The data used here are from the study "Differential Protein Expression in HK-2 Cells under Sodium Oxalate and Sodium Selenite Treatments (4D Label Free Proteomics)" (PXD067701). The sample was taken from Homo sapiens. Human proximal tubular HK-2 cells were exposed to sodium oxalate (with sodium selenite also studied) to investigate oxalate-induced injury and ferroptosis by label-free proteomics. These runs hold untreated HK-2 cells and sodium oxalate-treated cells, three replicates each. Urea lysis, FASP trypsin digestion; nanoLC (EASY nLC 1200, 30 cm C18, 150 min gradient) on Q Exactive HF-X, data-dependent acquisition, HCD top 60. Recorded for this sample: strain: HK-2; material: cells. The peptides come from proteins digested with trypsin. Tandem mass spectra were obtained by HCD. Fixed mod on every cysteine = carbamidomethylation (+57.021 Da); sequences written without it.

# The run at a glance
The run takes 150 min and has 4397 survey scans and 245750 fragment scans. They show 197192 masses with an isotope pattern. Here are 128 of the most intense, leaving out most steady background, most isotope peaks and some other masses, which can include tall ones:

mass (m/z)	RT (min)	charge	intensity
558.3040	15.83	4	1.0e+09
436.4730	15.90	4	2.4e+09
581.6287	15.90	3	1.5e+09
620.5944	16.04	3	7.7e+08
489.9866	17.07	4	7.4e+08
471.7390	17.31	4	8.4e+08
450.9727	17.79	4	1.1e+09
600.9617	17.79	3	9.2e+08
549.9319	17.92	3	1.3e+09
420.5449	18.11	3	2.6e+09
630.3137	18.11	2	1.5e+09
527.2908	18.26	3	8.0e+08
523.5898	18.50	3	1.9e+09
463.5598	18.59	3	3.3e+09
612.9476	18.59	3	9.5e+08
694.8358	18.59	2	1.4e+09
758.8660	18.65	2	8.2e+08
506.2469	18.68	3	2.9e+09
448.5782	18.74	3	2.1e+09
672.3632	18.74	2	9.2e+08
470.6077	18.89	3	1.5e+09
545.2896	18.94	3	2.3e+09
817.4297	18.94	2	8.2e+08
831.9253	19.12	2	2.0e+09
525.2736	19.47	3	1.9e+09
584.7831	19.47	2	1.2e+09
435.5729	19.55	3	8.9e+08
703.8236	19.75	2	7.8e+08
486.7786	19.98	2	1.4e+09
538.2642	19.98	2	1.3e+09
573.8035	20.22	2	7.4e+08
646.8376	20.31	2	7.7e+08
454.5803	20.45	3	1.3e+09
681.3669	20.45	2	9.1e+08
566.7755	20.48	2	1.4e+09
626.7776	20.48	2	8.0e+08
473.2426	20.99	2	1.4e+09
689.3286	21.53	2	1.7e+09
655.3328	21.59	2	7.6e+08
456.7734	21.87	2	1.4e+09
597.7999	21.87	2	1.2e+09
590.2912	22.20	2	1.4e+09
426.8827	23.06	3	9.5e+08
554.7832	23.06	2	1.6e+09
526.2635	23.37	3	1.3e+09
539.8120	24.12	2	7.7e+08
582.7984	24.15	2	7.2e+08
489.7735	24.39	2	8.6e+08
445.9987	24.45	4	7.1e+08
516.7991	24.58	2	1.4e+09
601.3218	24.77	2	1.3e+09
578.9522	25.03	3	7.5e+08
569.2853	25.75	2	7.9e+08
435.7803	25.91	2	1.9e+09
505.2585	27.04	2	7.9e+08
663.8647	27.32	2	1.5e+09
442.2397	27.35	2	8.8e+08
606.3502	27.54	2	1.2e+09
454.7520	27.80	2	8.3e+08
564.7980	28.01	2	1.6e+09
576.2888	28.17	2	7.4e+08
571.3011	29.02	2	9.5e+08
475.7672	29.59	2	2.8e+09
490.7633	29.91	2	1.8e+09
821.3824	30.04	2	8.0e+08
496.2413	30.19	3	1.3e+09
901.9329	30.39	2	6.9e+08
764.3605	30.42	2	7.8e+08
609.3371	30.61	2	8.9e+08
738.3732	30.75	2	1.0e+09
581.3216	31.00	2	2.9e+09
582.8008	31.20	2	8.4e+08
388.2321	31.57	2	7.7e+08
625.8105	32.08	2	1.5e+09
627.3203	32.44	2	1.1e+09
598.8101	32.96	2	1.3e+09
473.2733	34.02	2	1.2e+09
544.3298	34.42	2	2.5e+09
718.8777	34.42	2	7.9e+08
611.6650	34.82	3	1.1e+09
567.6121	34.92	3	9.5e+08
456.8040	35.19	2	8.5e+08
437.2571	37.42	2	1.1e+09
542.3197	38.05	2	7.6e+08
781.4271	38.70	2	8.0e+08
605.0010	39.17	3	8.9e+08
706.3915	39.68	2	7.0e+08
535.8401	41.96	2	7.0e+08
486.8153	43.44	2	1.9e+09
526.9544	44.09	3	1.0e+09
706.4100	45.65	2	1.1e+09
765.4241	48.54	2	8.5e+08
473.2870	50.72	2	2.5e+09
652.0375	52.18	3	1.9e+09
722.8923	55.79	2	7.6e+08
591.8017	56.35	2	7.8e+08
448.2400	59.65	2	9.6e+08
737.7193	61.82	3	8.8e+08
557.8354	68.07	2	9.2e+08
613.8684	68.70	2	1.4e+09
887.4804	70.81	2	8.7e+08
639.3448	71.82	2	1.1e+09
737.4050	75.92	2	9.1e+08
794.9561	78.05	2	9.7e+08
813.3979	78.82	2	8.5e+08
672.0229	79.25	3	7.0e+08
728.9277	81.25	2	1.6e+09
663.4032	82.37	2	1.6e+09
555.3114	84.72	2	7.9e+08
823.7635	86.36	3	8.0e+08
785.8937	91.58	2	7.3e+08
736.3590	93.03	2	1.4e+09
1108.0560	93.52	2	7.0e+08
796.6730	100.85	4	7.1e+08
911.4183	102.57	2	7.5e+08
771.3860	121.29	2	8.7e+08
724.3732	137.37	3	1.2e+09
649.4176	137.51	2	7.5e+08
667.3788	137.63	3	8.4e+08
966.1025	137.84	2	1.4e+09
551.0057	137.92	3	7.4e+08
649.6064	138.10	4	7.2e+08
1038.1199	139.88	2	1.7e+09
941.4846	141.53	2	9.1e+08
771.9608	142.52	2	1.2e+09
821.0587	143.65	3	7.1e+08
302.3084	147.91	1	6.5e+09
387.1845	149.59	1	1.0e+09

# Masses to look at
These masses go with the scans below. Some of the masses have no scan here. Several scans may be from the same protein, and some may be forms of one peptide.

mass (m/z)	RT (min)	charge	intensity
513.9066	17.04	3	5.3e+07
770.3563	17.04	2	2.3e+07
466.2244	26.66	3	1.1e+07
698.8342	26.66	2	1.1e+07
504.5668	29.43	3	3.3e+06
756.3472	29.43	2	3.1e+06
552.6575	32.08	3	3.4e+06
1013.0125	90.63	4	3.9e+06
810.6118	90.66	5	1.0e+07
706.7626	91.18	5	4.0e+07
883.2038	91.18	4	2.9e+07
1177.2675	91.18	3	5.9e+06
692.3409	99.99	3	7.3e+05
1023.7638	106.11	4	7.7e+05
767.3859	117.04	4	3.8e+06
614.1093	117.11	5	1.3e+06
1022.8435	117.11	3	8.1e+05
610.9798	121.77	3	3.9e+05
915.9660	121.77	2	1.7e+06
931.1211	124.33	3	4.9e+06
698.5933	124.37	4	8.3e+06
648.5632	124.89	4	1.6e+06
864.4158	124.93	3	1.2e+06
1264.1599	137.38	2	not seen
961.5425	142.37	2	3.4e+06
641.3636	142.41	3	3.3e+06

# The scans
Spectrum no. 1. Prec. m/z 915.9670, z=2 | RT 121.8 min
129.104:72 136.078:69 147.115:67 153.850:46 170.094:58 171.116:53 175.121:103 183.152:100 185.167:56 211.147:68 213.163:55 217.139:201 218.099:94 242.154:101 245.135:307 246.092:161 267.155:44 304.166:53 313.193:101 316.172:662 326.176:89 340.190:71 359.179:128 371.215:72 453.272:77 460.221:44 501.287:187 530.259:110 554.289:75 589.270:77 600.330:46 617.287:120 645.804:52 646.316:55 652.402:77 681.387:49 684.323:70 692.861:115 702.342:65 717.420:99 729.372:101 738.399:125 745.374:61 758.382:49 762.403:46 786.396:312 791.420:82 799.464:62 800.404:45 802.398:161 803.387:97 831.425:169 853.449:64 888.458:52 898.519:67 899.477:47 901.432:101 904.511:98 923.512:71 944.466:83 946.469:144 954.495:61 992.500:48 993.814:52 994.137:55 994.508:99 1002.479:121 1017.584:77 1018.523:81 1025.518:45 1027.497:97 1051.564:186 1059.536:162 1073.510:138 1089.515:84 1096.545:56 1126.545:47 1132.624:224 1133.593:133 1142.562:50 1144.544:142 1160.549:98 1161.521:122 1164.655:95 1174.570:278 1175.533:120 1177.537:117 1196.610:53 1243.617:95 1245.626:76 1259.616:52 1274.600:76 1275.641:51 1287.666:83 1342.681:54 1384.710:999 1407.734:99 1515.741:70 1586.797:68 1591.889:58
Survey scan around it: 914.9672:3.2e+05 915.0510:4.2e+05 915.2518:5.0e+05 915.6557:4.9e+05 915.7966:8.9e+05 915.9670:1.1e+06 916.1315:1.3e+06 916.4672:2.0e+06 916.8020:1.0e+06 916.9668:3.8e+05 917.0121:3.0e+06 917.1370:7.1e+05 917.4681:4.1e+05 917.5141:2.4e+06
Peptide call: MLAMPIDLDTLSPEER (0.99)
Source protein: Large ribosomal subunit protein mL55 (MRPL55, Q7Z7F7)
Fragment assignments: y_1 at 175.121, a_2 at 217.139, b_2 at 245.135, y_2 at 304.166, b_3 at 316.172, int PID at 326.176, y_4 at 530.259, int PIDLD at 554.289, y_5 at 617.287, y_12^2+ at 692.861, y_13^2+ at 758.382, y_7 at 831.425, y_8 at 946.469, y_9 at 1059.536, y_10 at 1174.570, b_11-H2O at 1196.610, y_11 at 1287.666, y_12 at 1384.710, y_13 at 1515.741, y_14 at 1586.797

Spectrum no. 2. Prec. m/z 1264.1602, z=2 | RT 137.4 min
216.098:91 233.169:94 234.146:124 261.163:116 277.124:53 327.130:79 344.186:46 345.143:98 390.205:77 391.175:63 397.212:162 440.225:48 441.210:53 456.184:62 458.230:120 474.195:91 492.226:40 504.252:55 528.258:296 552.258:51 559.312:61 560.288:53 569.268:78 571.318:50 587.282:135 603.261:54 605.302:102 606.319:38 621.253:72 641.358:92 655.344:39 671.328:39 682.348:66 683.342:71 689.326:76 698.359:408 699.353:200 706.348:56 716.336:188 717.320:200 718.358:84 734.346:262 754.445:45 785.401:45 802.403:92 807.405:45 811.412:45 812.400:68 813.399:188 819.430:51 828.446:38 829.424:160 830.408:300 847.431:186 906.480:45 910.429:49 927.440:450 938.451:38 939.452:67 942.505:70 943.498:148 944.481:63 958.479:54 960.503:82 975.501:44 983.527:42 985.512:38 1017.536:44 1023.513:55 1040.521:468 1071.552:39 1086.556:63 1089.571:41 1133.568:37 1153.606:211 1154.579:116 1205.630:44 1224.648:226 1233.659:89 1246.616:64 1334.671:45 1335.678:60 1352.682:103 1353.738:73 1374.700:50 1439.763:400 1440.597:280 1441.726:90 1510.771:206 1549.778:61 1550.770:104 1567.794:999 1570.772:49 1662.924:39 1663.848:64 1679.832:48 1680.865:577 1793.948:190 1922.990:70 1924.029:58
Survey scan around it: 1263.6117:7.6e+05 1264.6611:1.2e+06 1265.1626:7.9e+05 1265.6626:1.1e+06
Peptide call: not identified

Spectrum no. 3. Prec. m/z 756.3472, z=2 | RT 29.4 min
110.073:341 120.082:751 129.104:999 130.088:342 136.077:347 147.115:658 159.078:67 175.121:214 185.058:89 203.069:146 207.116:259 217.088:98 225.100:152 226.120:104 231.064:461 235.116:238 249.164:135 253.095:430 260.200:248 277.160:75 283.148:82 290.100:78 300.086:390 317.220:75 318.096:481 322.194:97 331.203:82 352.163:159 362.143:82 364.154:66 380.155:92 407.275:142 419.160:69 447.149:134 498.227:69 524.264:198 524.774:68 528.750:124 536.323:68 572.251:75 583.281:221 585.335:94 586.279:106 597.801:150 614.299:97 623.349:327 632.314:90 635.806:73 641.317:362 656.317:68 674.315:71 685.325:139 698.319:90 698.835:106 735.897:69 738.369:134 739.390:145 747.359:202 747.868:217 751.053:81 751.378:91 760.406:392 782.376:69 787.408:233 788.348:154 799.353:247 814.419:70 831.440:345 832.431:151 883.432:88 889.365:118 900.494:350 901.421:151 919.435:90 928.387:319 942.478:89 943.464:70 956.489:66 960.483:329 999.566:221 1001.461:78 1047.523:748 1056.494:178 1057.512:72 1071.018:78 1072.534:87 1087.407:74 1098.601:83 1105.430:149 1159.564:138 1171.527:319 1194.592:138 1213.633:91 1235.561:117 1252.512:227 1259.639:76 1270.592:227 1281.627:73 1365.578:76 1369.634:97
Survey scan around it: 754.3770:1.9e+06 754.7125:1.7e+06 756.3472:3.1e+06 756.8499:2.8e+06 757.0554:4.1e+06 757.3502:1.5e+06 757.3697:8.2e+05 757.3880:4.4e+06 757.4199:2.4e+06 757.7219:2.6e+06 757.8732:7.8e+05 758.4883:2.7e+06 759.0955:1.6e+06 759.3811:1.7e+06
Peptide call: DDSFSEAHSEFLK (0.99)
Source protein: Protein disulfide-isomerase A3 (PDIA3, P30101)
Fragment assignments: immonium H at 110.073, immonium F at 120.082, y_1-H2O at 129.104, y_1-NH3 at 130.088, y_1 at 147.115, a_2 at 203.069, int HS at 225.100, b_2 at 231.064, y_2 at 260.200, a_3 at 290.100, b_3-H2O at 300.086, b_3 at 318.096, int FSE at 364.154, y_9^2+ at 524.264, y_10^2+ at 597.801, y_5 at 623.349, y_11-H2O^2+ at 632.314, y_11^2+ at 641.317, y_12^2+ at 698.835, y_6 at 760.406, y_7-NH3 at 814.419, y_7 at 831.440, y_8-H2O at 942.478, y_8-NH3 at 943.464, y_8 at 960.483, y_9 at 1047.523, b_10-H2O at 1087.407, b_10 at 1105.430, y_10 at 1194.592, y_11 at 1281.627, b_12 at 1365.578

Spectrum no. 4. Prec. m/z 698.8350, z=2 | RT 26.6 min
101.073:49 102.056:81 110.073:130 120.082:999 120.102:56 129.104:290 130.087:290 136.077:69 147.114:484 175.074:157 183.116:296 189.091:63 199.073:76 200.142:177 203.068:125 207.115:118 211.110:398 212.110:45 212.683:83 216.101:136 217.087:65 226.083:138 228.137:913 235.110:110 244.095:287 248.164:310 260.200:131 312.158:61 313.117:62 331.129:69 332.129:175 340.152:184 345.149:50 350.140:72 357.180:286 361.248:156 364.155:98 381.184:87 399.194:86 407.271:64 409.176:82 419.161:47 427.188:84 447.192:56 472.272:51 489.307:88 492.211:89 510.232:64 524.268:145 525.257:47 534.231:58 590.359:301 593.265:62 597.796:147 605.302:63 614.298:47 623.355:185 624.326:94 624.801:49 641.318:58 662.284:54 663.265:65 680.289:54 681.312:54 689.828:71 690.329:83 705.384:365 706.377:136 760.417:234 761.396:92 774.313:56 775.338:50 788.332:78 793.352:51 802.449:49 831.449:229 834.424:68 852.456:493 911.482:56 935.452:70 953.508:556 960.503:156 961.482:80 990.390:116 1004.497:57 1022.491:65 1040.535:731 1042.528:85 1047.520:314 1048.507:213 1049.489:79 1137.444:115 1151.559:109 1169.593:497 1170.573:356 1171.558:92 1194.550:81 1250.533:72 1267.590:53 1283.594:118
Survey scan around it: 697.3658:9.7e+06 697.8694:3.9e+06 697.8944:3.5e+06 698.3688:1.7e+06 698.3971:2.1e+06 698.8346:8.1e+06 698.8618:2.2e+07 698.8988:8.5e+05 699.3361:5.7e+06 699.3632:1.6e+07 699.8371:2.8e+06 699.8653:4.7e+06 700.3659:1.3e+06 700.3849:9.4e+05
Compared with scan 3, this peptide measures about 115.02 Da lighter. Recurring here: that scan's y_5, y_6, y_7, y_8, y_9, y_9^2+, y_10^2+ and y_11^2+. Moved by the same mass: that scan's b_3 to 203.068 (b_2 here), b_10 to 990.390 (b_9 here), b_12 to 1250.533 (b_11 here).
Peptide call: DSFSEAHSEFLK (0.99)
Source protein: Protein disulfide-isomerase A3 (PDIA3, P30101)
Fragment assignments: immonium E at 102.056, immonium H at 110.073, immonium F at 120.082, y_1-H2O at 129.104, y_1-NH3 at 130.087, y_1 at 147.114, a_2 at 175.074, b_2 at 203.068, y_2 at 260.200, b_3-H2O at 332.129, b_3 at 350.140, int FSE at 364.155, y_3 at 407.271, b_4-H2O at 419.161, y_9^2+ at 524.268, y_10^2+ at 597.796, y_5 at 623.355, y_11^2+ at 641.318, parent-H2O^2+ at 689.828, parent-NH3^2+ at 690.329, y_6 at 760.417, b_7 at 774.313, y_7 at 831.449, y_8 at 960.503, b_9 at 990.390, y_9 at 1047.520, b_10 at 1137.444, b_11 at 1250.533

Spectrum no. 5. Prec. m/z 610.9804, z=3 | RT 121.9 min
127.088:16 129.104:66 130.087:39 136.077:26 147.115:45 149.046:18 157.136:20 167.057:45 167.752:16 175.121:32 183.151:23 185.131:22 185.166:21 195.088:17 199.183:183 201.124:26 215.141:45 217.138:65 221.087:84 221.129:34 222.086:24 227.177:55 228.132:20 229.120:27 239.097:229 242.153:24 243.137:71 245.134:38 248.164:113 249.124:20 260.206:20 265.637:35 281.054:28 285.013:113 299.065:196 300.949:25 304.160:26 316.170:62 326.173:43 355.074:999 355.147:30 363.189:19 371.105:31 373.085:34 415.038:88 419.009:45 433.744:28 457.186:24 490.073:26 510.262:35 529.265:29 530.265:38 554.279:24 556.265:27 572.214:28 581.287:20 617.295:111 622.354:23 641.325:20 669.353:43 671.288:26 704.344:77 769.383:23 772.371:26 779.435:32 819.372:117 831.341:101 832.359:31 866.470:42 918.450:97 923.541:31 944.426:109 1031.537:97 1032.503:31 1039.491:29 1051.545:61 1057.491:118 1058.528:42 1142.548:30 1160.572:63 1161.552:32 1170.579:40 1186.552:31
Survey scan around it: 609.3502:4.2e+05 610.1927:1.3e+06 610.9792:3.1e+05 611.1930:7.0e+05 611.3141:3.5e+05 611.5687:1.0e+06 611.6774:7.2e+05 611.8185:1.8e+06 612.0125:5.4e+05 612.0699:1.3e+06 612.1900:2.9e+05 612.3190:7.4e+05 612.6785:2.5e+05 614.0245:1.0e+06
The same neutral mass as scan 1, in a different charge state and at about the same time. Recurring here: scan 1's b_2, b_3, y_1, y_2, y_4 and y_5.
Peptide call: MLAMPIDLDTLSPEER (0.90)
Source protein: Large ribosomal subunit protein mL55 (MRPL55, Q7Z7F7)
Fragment assignments: y_1 at 175.121, a_2 at 217.138, b_2 at 245.134, y_4^2+ at 265.637, y_2 at 304.160, b_3 at 316.170, y_4 at 530.265, y_5 at 617.295, b_7 at 772.371
Apparently also in the isolation window: LLFGHSTEGDILELVDGHFDTK, charge 4, m/z 611.57; its peaks: y_1 at 147.115, b_2 at 227.177, y_2 at 248.164, y_3 at 363.189, y_4 at 510.262, y_6 at 704.344, y_7 at 819.372, y_10 at 1160.572

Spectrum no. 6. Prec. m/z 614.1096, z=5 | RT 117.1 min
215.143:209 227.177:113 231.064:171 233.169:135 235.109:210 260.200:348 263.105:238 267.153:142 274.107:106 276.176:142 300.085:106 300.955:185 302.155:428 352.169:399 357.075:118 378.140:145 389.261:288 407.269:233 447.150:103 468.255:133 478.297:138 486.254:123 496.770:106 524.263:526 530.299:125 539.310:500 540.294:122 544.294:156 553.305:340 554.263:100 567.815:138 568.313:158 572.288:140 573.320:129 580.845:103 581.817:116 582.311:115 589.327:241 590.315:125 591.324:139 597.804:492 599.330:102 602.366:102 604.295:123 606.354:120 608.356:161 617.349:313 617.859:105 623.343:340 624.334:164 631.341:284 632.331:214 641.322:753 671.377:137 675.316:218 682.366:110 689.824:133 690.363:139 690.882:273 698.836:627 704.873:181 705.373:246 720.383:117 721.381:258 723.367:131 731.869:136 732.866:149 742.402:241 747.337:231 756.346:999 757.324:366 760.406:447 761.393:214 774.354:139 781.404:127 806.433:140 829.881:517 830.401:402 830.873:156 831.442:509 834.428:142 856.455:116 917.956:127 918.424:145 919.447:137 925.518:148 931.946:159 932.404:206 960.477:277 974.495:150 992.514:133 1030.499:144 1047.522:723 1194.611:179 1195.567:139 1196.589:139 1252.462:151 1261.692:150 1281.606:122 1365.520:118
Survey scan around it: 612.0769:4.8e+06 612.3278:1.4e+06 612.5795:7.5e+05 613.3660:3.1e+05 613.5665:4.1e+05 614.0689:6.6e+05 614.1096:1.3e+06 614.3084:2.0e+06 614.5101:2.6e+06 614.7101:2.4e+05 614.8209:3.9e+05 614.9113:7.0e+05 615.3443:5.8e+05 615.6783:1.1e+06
Compared with scan 3, the neutral mass is about 1554.83 Da heavier. Recurring here: that scan's y_8, y_9, y_9^2+, y_10, y_10^2+, y_11, y_11^2+ and y_12^2+.
Peptide call: KFISDKDASIVGFFDDSFSEAHSEFLK (0.99)
Source protein: Protein disulfide-isomerase A3 (PDIA3, P30101)
Fragment assignments: int DD at 231.064, int SF at 235.109, y_2 at 260.200, int FD at 263.105, int DAS at 274.107, b_2 at 276.176, int GFF at 352.169, b_3 at 389.261, y_3 at 407.269, b_9^2+ at 496.770, y_9^2+ at 524.263, b_10-H2O^2+ at 544.294, b_10^2+ at 553.305, b_5-H2O at 573.320, b_5 at 591.324, y_10^2+ at 597.804, y_5 at 623.343, b_12^2+ at 631.341, y_11^2+ at 641.322, y_12-H2O^2+ at 689.824, y_12^2+ at 698.836, b_13^2+ at 704.873, b_13^2+ isotope at 705.373, y_6-H2O at 742.402, y_13-H2O^2+ at 747.337, y_13^2+ at 756.346, y_6 at 760.406, y_14^2+ at 829.881, y_7 at 831.442, b_7 at 834.428, y_8 at 960.477, b_9-H2O at 974.495, b_9 at 992.514, y_9-NH3 at 1030.499, y_9 at 1047.522, y_10 at 1194.611, b_12 at 1261.692, y_11 at 1281.606

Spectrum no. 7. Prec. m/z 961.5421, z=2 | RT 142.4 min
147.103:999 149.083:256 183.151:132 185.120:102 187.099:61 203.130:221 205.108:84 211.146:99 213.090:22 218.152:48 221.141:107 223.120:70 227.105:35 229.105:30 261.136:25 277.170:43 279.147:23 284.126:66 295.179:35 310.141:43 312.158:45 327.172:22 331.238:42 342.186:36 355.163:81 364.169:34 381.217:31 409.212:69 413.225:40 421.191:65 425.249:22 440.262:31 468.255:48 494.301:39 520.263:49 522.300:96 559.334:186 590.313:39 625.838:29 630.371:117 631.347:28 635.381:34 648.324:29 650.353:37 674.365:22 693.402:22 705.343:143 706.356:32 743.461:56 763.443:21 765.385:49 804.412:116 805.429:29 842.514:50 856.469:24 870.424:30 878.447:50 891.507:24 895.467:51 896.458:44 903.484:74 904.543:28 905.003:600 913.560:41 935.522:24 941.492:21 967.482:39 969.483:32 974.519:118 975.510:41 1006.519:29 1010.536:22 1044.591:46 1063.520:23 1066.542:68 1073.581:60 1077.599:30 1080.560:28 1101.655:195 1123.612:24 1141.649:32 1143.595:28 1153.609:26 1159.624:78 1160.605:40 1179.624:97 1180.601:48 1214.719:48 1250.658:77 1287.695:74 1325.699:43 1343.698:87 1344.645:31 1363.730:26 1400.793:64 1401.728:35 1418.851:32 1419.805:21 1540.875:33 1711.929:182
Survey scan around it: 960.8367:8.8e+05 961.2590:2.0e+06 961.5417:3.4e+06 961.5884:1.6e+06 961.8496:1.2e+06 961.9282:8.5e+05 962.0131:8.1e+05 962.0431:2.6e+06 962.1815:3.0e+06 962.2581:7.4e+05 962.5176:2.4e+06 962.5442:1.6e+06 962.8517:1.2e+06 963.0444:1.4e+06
Peptide call: IPPDVLQDMAVIAPMLAK (0.99)
Source protein: Protein-tyrosine sulfotransferase 1 (TPST1, O60507)
Fragment assignments: a_2 at 183.151, b_2 at 211.146, y_2 at 218.152, int PPD at 310.141, int PDV at 312.158, y_3 at 331.238, int PML at 342.186, int PPDV at 409.212, int IAPM at 413.225, a_5 at 494.301, b_5 at 522.300, y_5 at 559.334, y_6 at 630.371, b_6 at 635.381, int PPDVLQ at 650.353, y_7 at 743.461, b_7 at 763.443, y_8 at 842.514, y_16^2+ at 856.469, y_17^2+ at 905.003, y_9 at 913.560, y_10 at 1044.591, b_10-NH3 at 1063.520, b_10 at 1080.560, y_11 at 1159.624, b_11 at 1179.624, y_12 at 1287.695, b_13 at 1363.730, y_13 at 1400.793, y_16 at 1711.929

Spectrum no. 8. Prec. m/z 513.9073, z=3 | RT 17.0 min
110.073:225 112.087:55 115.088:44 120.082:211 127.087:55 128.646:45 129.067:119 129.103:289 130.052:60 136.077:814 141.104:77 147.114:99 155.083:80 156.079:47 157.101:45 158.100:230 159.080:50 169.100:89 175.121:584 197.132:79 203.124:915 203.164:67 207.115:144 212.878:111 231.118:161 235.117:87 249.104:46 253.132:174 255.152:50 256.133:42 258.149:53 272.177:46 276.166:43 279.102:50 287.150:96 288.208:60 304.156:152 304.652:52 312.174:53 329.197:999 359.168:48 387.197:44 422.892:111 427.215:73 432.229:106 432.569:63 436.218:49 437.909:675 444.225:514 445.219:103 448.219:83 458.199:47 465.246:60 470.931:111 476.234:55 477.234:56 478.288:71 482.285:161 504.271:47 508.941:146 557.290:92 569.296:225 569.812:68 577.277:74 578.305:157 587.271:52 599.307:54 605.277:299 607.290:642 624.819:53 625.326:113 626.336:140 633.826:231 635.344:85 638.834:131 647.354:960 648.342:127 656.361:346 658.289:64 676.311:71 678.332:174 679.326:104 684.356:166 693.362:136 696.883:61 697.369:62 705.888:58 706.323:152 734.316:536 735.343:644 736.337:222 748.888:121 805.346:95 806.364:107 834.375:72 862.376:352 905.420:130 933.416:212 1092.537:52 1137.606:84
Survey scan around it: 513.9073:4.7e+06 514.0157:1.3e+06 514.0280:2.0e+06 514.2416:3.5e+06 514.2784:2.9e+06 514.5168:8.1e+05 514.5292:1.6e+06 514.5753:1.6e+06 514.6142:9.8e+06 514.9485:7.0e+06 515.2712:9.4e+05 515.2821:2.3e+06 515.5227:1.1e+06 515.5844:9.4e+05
Peptide call: FRDGEEAGAYDGPR (0.99)
Source protein: Protein disulfide-isomerase A3 (PDIA3, P30101)
Fragment assignments: immonium R-NH3 at 112.087, immonium F at 120.082, immonium Y at 136.077, y_1 at 175.121, y_2-NH3 at 255.152, y_2 at 272.177, b_2-NH3 at 287.150, y_3-NH3 at 312.174, y_3 at 329.197, y_7-H2O^2+ at 359.168, y_4 at 444.225, b_9-H2O^2+ at 458.199, b_4 at 476.234, a_5 at 577.277, b_5-H2O at 587.271, b_5 at 605.277, y_5 at 607.290, y_6 at 678.332, a_6 at 706.323, b_6 at 734.316, y_7 at 735.343, b_7 at 805.346, b_8 at 862.376, a_9 at 905.420, b_9 at 933.416

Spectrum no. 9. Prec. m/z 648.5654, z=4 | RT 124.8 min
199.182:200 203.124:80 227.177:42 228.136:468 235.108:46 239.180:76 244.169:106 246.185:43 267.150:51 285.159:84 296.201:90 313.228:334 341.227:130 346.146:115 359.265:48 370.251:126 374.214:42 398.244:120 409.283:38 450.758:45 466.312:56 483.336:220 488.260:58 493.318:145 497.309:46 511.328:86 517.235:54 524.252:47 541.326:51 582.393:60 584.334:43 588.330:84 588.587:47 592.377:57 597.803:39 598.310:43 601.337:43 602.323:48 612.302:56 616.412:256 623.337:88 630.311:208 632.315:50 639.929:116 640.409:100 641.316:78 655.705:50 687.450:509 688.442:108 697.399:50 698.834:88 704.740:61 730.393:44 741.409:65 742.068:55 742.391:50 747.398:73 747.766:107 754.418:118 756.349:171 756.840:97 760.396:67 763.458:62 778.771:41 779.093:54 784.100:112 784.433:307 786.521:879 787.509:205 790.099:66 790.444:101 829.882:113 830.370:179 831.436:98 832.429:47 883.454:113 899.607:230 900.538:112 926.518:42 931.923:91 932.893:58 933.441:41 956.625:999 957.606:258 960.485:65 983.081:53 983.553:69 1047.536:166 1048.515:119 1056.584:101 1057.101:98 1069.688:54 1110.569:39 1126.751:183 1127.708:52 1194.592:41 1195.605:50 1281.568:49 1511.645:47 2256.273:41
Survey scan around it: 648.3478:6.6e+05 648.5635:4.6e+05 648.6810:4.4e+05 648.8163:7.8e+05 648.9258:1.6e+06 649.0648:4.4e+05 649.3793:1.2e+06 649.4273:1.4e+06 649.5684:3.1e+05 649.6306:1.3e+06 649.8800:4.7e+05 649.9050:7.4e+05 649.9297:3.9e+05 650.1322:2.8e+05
Compared with scan 6, this peptide measures about 475.28 Da lighter. Recurring here: scan 6's y_9, y_9^2+, y_10, y_10^2+, y_11^2+, y_12^2+, y_13^2+ and y_14^2+. Shifted by that mass: that scan's b_9 to 517.235 (b_5 here).
Peptide call: DKDASIVGFFDDSFSEAHSEFLK (0.90)
Source protein: Protein disulfide-isomerase A3 (PDIA3, P30101)
Fragment assignments: b_5 at 517.235, y_9^2+ at 524.252, y_10^2+ at 597.803, y_10^2+ isotope at 598.310, a_6 at 602.323, b_6-H2O at 612.302, y_5 at 623.337, b_6 at 630.311, y_11-H2O^2+ at 632.315, y_11^2+ at 641.316, y_12^2+ at 698.834, y_6-H2O at 742.391, y_13^2+ at 756.349, y_6 at 760.396, y_14^2+ at 829.882, y_7 at 831.436, y_16^2+ at 931.923, y_8 at 960.485, y_9 at 1047.536, y_10 at 1194.592, y_10 isotope at 1195.605, y_13 at 1511.645

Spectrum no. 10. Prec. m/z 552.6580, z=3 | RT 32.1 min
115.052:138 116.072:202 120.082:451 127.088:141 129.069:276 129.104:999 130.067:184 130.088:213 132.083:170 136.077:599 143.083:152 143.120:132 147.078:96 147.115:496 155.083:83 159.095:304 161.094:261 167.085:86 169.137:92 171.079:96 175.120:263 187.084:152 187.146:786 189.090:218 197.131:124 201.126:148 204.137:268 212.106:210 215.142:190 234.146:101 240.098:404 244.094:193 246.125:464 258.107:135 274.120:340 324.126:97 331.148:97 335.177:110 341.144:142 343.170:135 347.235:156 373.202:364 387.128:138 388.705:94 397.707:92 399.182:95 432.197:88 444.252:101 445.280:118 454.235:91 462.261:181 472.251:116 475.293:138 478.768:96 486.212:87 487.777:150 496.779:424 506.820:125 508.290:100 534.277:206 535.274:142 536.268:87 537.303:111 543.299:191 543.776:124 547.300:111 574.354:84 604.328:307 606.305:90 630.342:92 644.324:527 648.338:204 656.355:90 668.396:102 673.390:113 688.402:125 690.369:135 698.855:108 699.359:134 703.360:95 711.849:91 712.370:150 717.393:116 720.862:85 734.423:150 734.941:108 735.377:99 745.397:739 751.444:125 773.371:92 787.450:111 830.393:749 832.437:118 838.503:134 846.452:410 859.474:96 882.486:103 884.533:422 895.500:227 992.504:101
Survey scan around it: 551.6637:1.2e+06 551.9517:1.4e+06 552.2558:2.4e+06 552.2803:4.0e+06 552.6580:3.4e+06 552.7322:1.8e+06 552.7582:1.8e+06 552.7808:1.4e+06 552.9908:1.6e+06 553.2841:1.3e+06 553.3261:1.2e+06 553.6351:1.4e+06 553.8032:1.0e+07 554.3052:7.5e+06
Peptide call: STDQVIKPVNVGALSK (0.99)
Source protein: Protein-tyrosine sulfotransferase 1 (TPST1, O60507)
Fragment assignments: y_1-H2O at 129.104, y_1-NH3 at 130.088, y_1 at 147.115, a_2 at 161.094, b_2-H2O at 171.079, b_2 at 189.090, y_4-NH3^2+ at 201.126, y_2 at 234.146, y_3 at 347.235, y_5 at 475.293, y_10^2+ at 506.820, y_6 at 574.354, b_6 at 644.324, y_13-NH3^2+ at 668.396, y_7 at 688.402, y_14^2+ at 734.423, y_9 at 884.533

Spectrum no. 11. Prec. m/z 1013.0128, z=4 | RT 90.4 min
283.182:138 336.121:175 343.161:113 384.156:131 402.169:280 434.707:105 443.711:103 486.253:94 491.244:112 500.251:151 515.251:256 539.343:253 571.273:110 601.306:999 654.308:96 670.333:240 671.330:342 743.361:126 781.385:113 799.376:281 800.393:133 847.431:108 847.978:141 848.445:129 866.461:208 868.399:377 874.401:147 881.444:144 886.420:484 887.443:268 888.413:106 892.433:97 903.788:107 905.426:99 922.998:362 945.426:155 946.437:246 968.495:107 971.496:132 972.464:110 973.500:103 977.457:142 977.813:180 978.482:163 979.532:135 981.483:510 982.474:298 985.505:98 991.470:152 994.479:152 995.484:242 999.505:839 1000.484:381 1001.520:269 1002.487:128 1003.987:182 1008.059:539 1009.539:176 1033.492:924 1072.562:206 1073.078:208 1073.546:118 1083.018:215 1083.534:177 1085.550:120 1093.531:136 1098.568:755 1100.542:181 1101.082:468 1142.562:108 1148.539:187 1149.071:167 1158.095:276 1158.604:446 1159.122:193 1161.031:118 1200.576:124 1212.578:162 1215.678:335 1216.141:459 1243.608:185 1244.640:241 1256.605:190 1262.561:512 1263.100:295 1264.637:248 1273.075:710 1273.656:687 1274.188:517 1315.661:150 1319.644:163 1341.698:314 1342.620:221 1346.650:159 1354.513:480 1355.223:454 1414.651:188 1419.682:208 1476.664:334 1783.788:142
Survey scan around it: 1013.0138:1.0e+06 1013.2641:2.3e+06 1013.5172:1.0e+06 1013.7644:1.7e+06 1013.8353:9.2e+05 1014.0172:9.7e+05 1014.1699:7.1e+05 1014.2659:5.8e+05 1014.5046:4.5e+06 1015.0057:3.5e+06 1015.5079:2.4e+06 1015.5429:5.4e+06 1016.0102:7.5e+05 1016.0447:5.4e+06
Peptide call: FAHTNVESLVNEYDDNGEGIILFRPSHLTNKFEDK (0.99)
Source protein: Protein disulfide-isomerase A3 (PDIA3, P30101)
Fragment assignments: int NVE at 343.161, b_8-H2O^2+ at 434.707, b_8^2+ at 443.711, b_9-H2O^2+ at 491.244, b_9^2+ at 500.251, b_5 at 571.273, y_10-NH3^2+ at 601.306, b_6 at 670.333, b_12^2+ at 671.330, b_7 at 799.376, y_14^2+ at 866.461, b_8-H2O at 868.399, y_7 at 881.444, b_8 at 886.420, y_15^2+ at 922.998, a_9 at 971.496, y_16^2+ at 979.532, b_9-H2O at 981.483, b_9-NH3 at 982.474, b_9 at 999.505, y_17^2+ at 1008.059, y_18^2+ at 1072.562, b_10 at 1098.568, y_19^2+ at 1101.082, y_20^2+ at 1158.095, y_20^2+ isotope at 1158.604, b_11 at 1212.578, y_22-NH3^2+ at 1264.637, y_11 at 1315.661

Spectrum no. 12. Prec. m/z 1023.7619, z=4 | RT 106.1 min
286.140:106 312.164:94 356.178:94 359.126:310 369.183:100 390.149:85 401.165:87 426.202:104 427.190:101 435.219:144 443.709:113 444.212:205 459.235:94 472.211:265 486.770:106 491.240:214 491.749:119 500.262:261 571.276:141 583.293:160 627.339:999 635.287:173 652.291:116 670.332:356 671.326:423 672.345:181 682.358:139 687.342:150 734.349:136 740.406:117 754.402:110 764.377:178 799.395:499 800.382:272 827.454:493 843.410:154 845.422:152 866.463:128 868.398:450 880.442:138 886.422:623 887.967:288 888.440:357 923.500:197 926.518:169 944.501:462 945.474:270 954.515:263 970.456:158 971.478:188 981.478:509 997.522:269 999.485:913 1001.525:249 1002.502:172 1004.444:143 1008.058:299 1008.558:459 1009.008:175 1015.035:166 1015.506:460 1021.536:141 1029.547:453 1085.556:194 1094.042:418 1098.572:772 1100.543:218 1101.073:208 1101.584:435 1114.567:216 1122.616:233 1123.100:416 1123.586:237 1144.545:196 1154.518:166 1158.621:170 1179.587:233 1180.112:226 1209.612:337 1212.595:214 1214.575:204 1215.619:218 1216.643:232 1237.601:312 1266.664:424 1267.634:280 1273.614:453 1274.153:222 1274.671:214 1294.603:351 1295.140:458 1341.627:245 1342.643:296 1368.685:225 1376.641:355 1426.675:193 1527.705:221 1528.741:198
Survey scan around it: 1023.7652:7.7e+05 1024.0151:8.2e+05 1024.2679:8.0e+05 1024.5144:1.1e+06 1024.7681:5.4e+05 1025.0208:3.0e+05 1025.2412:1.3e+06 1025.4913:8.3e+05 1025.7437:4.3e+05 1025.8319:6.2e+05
Peptide call: unidentified

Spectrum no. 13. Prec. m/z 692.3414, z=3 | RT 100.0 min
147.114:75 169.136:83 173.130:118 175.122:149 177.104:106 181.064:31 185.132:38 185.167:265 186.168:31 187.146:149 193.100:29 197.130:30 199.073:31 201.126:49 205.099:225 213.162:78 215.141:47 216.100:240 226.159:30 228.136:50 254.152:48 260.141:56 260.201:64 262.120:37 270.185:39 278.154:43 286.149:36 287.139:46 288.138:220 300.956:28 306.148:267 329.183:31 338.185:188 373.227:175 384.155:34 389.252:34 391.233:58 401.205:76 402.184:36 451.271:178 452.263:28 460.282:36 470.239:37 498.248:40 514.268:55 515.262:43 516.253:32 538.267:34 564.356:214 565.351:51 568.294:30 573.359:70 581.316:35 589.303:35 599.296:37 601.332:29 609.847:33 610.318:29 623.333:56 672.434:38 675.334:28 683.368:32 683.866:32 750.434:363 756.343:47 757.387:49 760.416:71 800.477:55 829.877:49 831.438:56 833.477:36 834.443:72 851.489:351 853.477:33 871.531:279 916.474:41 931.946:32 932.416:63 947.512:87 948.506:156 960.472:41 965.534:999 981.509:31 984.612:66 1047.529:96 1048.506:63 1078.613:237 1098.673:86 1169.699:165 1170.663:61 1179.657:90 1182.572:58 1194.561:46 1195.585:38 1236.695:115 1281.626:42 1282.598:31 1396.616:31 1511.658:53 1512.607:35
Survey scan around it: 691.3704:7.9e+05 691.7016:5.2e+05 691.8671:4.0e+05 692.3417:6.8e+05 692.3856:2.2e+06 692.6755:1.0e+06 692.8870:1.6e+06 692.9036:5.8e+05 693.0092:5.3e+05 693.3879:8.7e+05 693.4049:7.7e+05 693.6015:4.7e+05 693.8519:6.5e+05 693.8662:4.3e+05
Relative to scan 9, this peptide measures about 516.23 Da lighter. The peaks in common include scan 9's y_5, y_7, y_8, y_9, y_13, y_13^2+ and y_14^2+.
Peptide call: IVGFFDDSFSEAHSEFLK (0.90)
Source protein: Protein disulfide-isomerase A3 (PDIA3, P30101)
Fragment assignments: y_1 at 147.114, a_2 at 185.167, a_2 isotope at 186.168, b_2 at 213.162, y_4-NH3^2+ at 260.141, y_2 at 260.201, b_3 at 270.185, y_9-H2O^2+ at 515.262, y_5 at 623.333, y_13^2+ at 756.343, y_6 at 760.416, y_14^2+ at 829.877, y_7 at 831.438, y_8 at 960.472, y_9 at 1047.529, y_10 at 1194.561, y_11 at 1281.626, y_12 at 1396.616, y_13 at 1511.658

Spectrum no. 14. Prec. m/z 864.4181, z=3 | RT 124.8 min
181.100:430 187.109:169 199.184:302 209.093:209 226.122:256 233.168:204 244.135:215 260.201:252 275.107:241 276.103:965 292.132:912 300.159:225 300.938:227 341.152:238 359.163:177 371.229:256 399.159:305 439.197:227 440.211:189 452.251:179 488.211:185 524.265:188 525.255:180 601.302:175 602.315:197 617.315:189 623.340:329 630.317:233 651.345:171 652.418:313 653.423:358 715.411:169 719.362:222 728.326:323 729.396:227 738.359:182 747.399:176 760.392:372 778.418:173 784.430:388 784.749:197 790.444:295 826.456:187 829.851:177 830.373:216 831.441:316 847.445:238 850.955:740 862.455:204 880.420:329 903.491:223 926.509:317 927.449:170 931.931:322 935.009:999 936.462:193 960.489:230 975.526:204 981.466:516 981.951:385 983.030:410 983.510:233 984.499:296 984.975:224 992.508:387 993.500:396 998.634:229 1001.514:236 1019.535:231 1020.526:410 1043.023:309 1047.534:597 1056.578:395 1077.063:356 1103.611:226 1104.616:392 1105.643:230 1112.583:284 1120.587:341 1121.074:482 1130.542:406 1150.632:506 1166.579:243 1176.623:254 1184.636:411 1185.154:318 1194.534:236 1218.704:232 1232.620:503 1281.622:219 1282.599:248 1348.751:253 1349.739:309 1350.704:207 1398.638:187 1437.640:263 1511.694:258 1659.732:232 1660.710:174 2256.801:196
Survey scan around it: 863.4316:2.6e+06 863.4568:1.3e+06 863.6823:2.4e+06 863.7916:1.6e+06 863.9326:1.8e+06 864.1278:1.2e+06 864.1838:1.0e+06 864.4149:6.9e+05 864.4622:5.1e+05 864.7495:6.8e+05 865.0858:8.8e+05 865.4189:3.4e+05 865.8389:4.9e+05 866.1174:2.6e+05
Same neutral mass as scan 9, at another charge and at about the same time. Shared peaks include that scan's b_6, y_5, y_6, y_7, y_8, y_9, y_9^2+ and y_16^2+.
Peptide call: DKDASIVGFFDDSFSEAHSEFLK (0.90)
Source protein: Protein disulfide-isomerase A3 (PDIA3, P30101)
Fragment assignments: b_2-H2O at 226.122, b_2 at 244.135, y_2 at 260.201, b_3-H2O at 341.152, b_3 at 359.163, y_9^2+ at 524.265, y_5 at 623.340, b_6 at 630.317, b_7 at 729.396, y_6 at 760.392, y_7 at 831.441, y_16^2+ at 931.931, y_8 at 960.489, y_17^2+ at 981.466, y_9 at 1047.534, y_11 at 1281.622, y_13 at 1511.694

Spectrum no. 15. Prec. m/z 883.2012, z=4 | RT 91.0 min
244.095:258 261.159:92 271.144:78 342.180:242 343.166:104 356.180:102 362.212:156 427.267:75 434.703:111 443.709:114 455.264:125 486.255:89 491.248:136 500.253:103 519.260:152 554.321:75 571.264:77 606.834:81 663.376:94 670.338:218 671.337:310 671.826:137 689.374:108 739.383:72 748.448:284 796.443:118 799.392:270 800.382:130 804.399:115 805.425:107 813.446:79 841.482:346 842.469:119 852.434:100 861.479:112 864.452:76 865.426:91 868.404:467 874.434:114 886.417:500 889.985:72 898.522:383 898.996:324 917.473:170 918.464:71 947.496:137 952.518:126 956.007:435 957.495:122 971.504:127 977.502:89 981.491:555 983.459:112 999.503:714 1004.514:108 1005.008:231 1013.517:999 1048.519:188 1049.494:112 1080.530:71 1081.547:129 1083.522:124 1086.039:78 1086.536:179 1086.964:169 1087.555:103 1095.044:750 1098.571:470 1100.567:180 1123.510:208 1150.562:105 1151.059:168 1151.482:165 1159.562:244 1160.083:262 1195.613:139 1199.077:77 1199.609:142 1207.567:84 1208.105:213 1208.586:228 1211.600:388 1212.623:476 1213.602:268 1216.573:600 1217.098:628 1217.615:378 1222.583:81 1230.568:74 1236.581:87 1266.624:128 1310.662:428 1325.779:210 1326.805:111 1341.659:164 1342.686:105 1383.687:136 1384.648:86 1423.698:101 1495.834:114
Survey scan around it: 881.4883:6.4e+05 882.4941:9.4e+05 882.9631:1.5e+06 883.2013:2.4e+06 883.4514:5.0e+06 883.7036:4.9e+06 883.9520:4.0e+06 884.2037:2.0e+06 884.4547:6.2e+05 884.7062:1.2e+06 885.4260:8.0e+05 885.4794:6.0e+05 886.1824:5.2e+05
Relative to scan 11, this peptide measures about 519.25 Da lighter. Recurring here: that scan's b_6, b_7, b_8, b_8^2+, b_9, b_9^2+, b_10 and b_12^2+. Moved by the same mass, divided by the ion's charge: that scan's y_15^2+ to 663.376 (y_11^2+ here), y_17^2+ to 748.448 (y_13^2+ here).
Peptide call: FAHTNVESLVNEYDDNGEGIILFRPSHLTNK (0.98)
Source protein: Protein disulfide-isomerase A3 (PDIA3, P30101)
Fragment assignments: int NE at 244.095, y_2 at 261.159, int NVE at 343.166, b_3 at 356.180, y_3 at 362.212, b_8-H2O^2+ at 434.703, b_8^2+ at 443.709, b_9-H2O^2+ at 491.248, b_9^2+ at 500.253, b_5 at 571.264, y_11^2+ at 663.376, b_6 at 670.338, b_12^2+ at 671.337, y_13^2+ at 748.448, y_7 at 796.443, b_7 at 799.392, y_15^2+ at 841.482, b_8-H2O at 868.404, b_8 at 886.417, y_16-NH3^2+ at 889.985, y_17-NH3^2+ at 947.496, y_8 at 952.518, y_17^2+ at 956.007, a_9 at 971.504, b_9-H2O at 981.491, b_9 at 999.503, y_18-H2O^2+ at 1004.514, y_18-NH3^2+ at 1005.008, y_18^2+ at 1013.517, b_10-H2O at 1080.530, b_10-NH3 at 1081.547, y_19-H2O^2+ at 1086.039, y_19-NH3^2+ at 1086.536, y_19^2+ at 1095.044, b_10 at 1098.571, y_20-H2O^2+ at 1150.562, y_20-NH3^2+ at 1151.059, y_20^2+ at 1159.562, b_22-NH3^2+ at 1207.567, y_21-NH3^2+ at 1208.105, b_11 at 1212.623, y_21^2+ at 1216.573, y_11 at 1325.779, b_12 at 1341.659

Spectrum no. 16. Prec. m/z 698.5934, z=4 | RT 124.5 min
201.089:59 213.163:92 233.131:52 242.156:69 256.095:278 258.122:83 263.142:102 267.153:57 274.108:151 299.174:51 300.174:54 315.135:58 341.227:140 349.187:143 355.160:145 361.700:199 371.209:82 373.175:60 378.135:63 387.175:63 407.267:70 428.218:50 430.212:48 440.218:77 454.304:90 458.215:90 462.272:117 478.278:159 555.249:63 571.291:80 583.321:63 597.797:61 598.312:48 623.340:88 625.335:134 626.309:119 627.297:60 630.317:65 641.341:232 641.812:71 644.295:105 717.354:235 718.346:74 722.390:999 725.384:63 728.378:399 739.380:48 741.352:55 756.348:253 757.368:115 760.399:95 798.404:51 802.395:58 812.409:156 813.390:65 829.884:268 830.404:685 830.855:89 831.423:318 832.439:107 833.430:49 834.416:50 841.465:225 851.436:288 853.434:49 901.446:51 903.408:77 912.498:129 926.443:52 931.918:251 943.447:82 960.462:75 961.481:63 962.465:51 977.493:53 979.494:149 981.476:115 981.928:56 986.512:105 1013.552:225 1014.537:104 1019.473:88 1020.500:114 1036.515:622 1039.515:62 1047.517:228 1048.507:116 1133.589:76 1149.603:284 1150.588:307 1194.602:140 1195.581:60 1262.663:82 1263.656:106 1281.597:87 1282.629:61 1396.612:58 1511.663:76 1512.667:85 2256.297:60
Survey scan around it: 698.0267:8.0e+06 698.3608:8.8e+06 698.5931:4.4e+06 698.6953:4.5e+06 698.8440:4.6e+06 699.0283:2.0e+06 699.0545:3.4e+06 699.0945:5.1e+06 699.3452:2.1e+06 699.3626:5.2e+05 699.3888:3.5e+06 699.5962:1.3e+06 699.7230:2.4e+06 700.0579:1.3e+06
Compared with scan 9, the neutral mass is about 200.11 Da heavier. Shared peaks include that scan's y_7, y_9, y_10, y_10^2+, y_13, y_13^2+, y_14^2+ and y_16^2+. Moved by the same mass: scan 9's b_5 to 717.354 (b_7 here).
Peptide call: ISDKDASIVGFFDDSFSEAHSEFLK (0.99)
Source protein: Protein disulfide-isomerase A3 (PDIA3, P30101)
Fragment assignments: y_3 at 407.267, y_10^2+ at 597.797, y_5 at 623.340, b_6 at 630.317, b_7 at 717.354, y_13^2+ at 756.348, y_6 at 760.399, b_8-H2O at 812.409, b_8-NH3 at 813.390, y_14^2+ at 829.884, y_7 at 831.423, y_15^2+ at 903.408, y_16^2+ at 931.918, y_8-NH3 at 943.447, y_8 at 960.462, b_10 at 986.512, y_9 at 1047.517, b_11 at 1133.589, y_10 at 1194.602, b_12-H2O at 1262.663, b_12-H2O isotope at 1263.656, y_11 at 1281.597, y_12 at 1396.612, y_13 at 1511.663, y_13 isotope at 1512.667

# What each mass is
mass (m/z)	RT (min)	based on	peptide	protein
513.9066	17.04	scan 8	FRDGEEAGAYDGPR	PDIA3
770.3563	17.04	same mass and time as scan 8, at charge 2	FRDGEEAGAYDGPR	PDIA3
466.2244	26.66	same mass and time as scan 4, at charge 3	DSFSEAHSEFLK	PDIA3
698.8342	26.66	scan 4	DSFSEAHSEFLK	PDIA3
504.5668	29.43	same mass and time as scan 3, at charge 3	DDSFSEAHSEFLK	PDIA3
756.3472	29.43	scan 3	DDSFSEAHSEFLK	PDIA3
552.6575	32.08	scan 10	STDQVIKPVNVGALSK	TPST1
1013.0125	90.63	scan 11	FAHTNVESLVNEYDDNGEGIILFRPSHLTNKFEDK	PDIA3
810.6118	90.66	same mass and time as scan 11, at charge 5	FAHTNVESLVNEYDDNGEGIILFRPSHLTNKFEDK	PDIA3
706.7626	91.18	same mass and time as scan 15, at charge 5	FAHTNVESLVNEYDDNGEGIILFRPSHLTNK	PDIA3
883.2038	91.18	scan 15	FAHTNVESLVNEYDDNGEGIILFRPSHLTNK	PDIA3
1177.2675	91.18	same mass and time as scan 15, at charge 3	FAHTNVESLVNEYDDNGEGIILFRPSHLTNK	PDIA3
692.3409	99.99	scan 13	IVGFFDDSFSEAHSEFLK	PDIA3
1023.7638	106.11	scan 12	not assigned	-
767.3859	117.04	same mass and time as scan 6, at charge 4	KFISDKDASIVGFFDDSFSEAHSEFLK	PDIA3
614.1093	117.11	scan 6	KFISDKDASIVGFFDDSFSEAHSEFLK	PDIA3
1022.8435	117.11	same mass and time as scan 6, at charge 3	KFISDKDASIVGFFDDSFSEAHSEFLK	PDIA3
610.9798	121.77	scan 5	MLAMPIDLDTLSPEER	MRPL55
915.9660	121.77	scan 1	MLAMPIDLDTLSPEER	MRPL55
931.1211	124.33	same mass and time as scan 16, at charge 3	ISDKDASIVGFFDDSFSEAHSEFLK	PDIA3
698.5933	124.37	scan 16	ISDKDASIVGFFDDSFSEAHSEFLK	PDIA3
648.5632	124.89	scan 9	DKDASIVGFFDDSFSEAHSEFLK	PDIA3
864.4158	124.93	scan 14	DKDASIVGFFDDSFSEAHSEFLK	PDIA3
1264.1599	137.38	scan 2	not assigned	-
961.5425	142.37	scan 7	IPPDVLQDMAVIAPMLAK	TPST1
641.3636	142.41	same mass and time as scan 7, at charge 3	IPPDVLQDMAVIAPMLAK	TPST1

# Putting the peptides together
- Scans 3, 4, 6, 8, 9, 11, 13, 14, 15 and 16: 9 peptides of Protein disulfide-isomerase A3 (PDIA3, P30101). These scans cover residues 106-119, 147-173 and 184-218 of its 505 residues.
- Scans 7 and 10: 2 peptides of Protein-tyrosine sulfotransferase 1 (TPST1, O60507). These scans cover residues 286-301 and 306-323 of its 370 residues.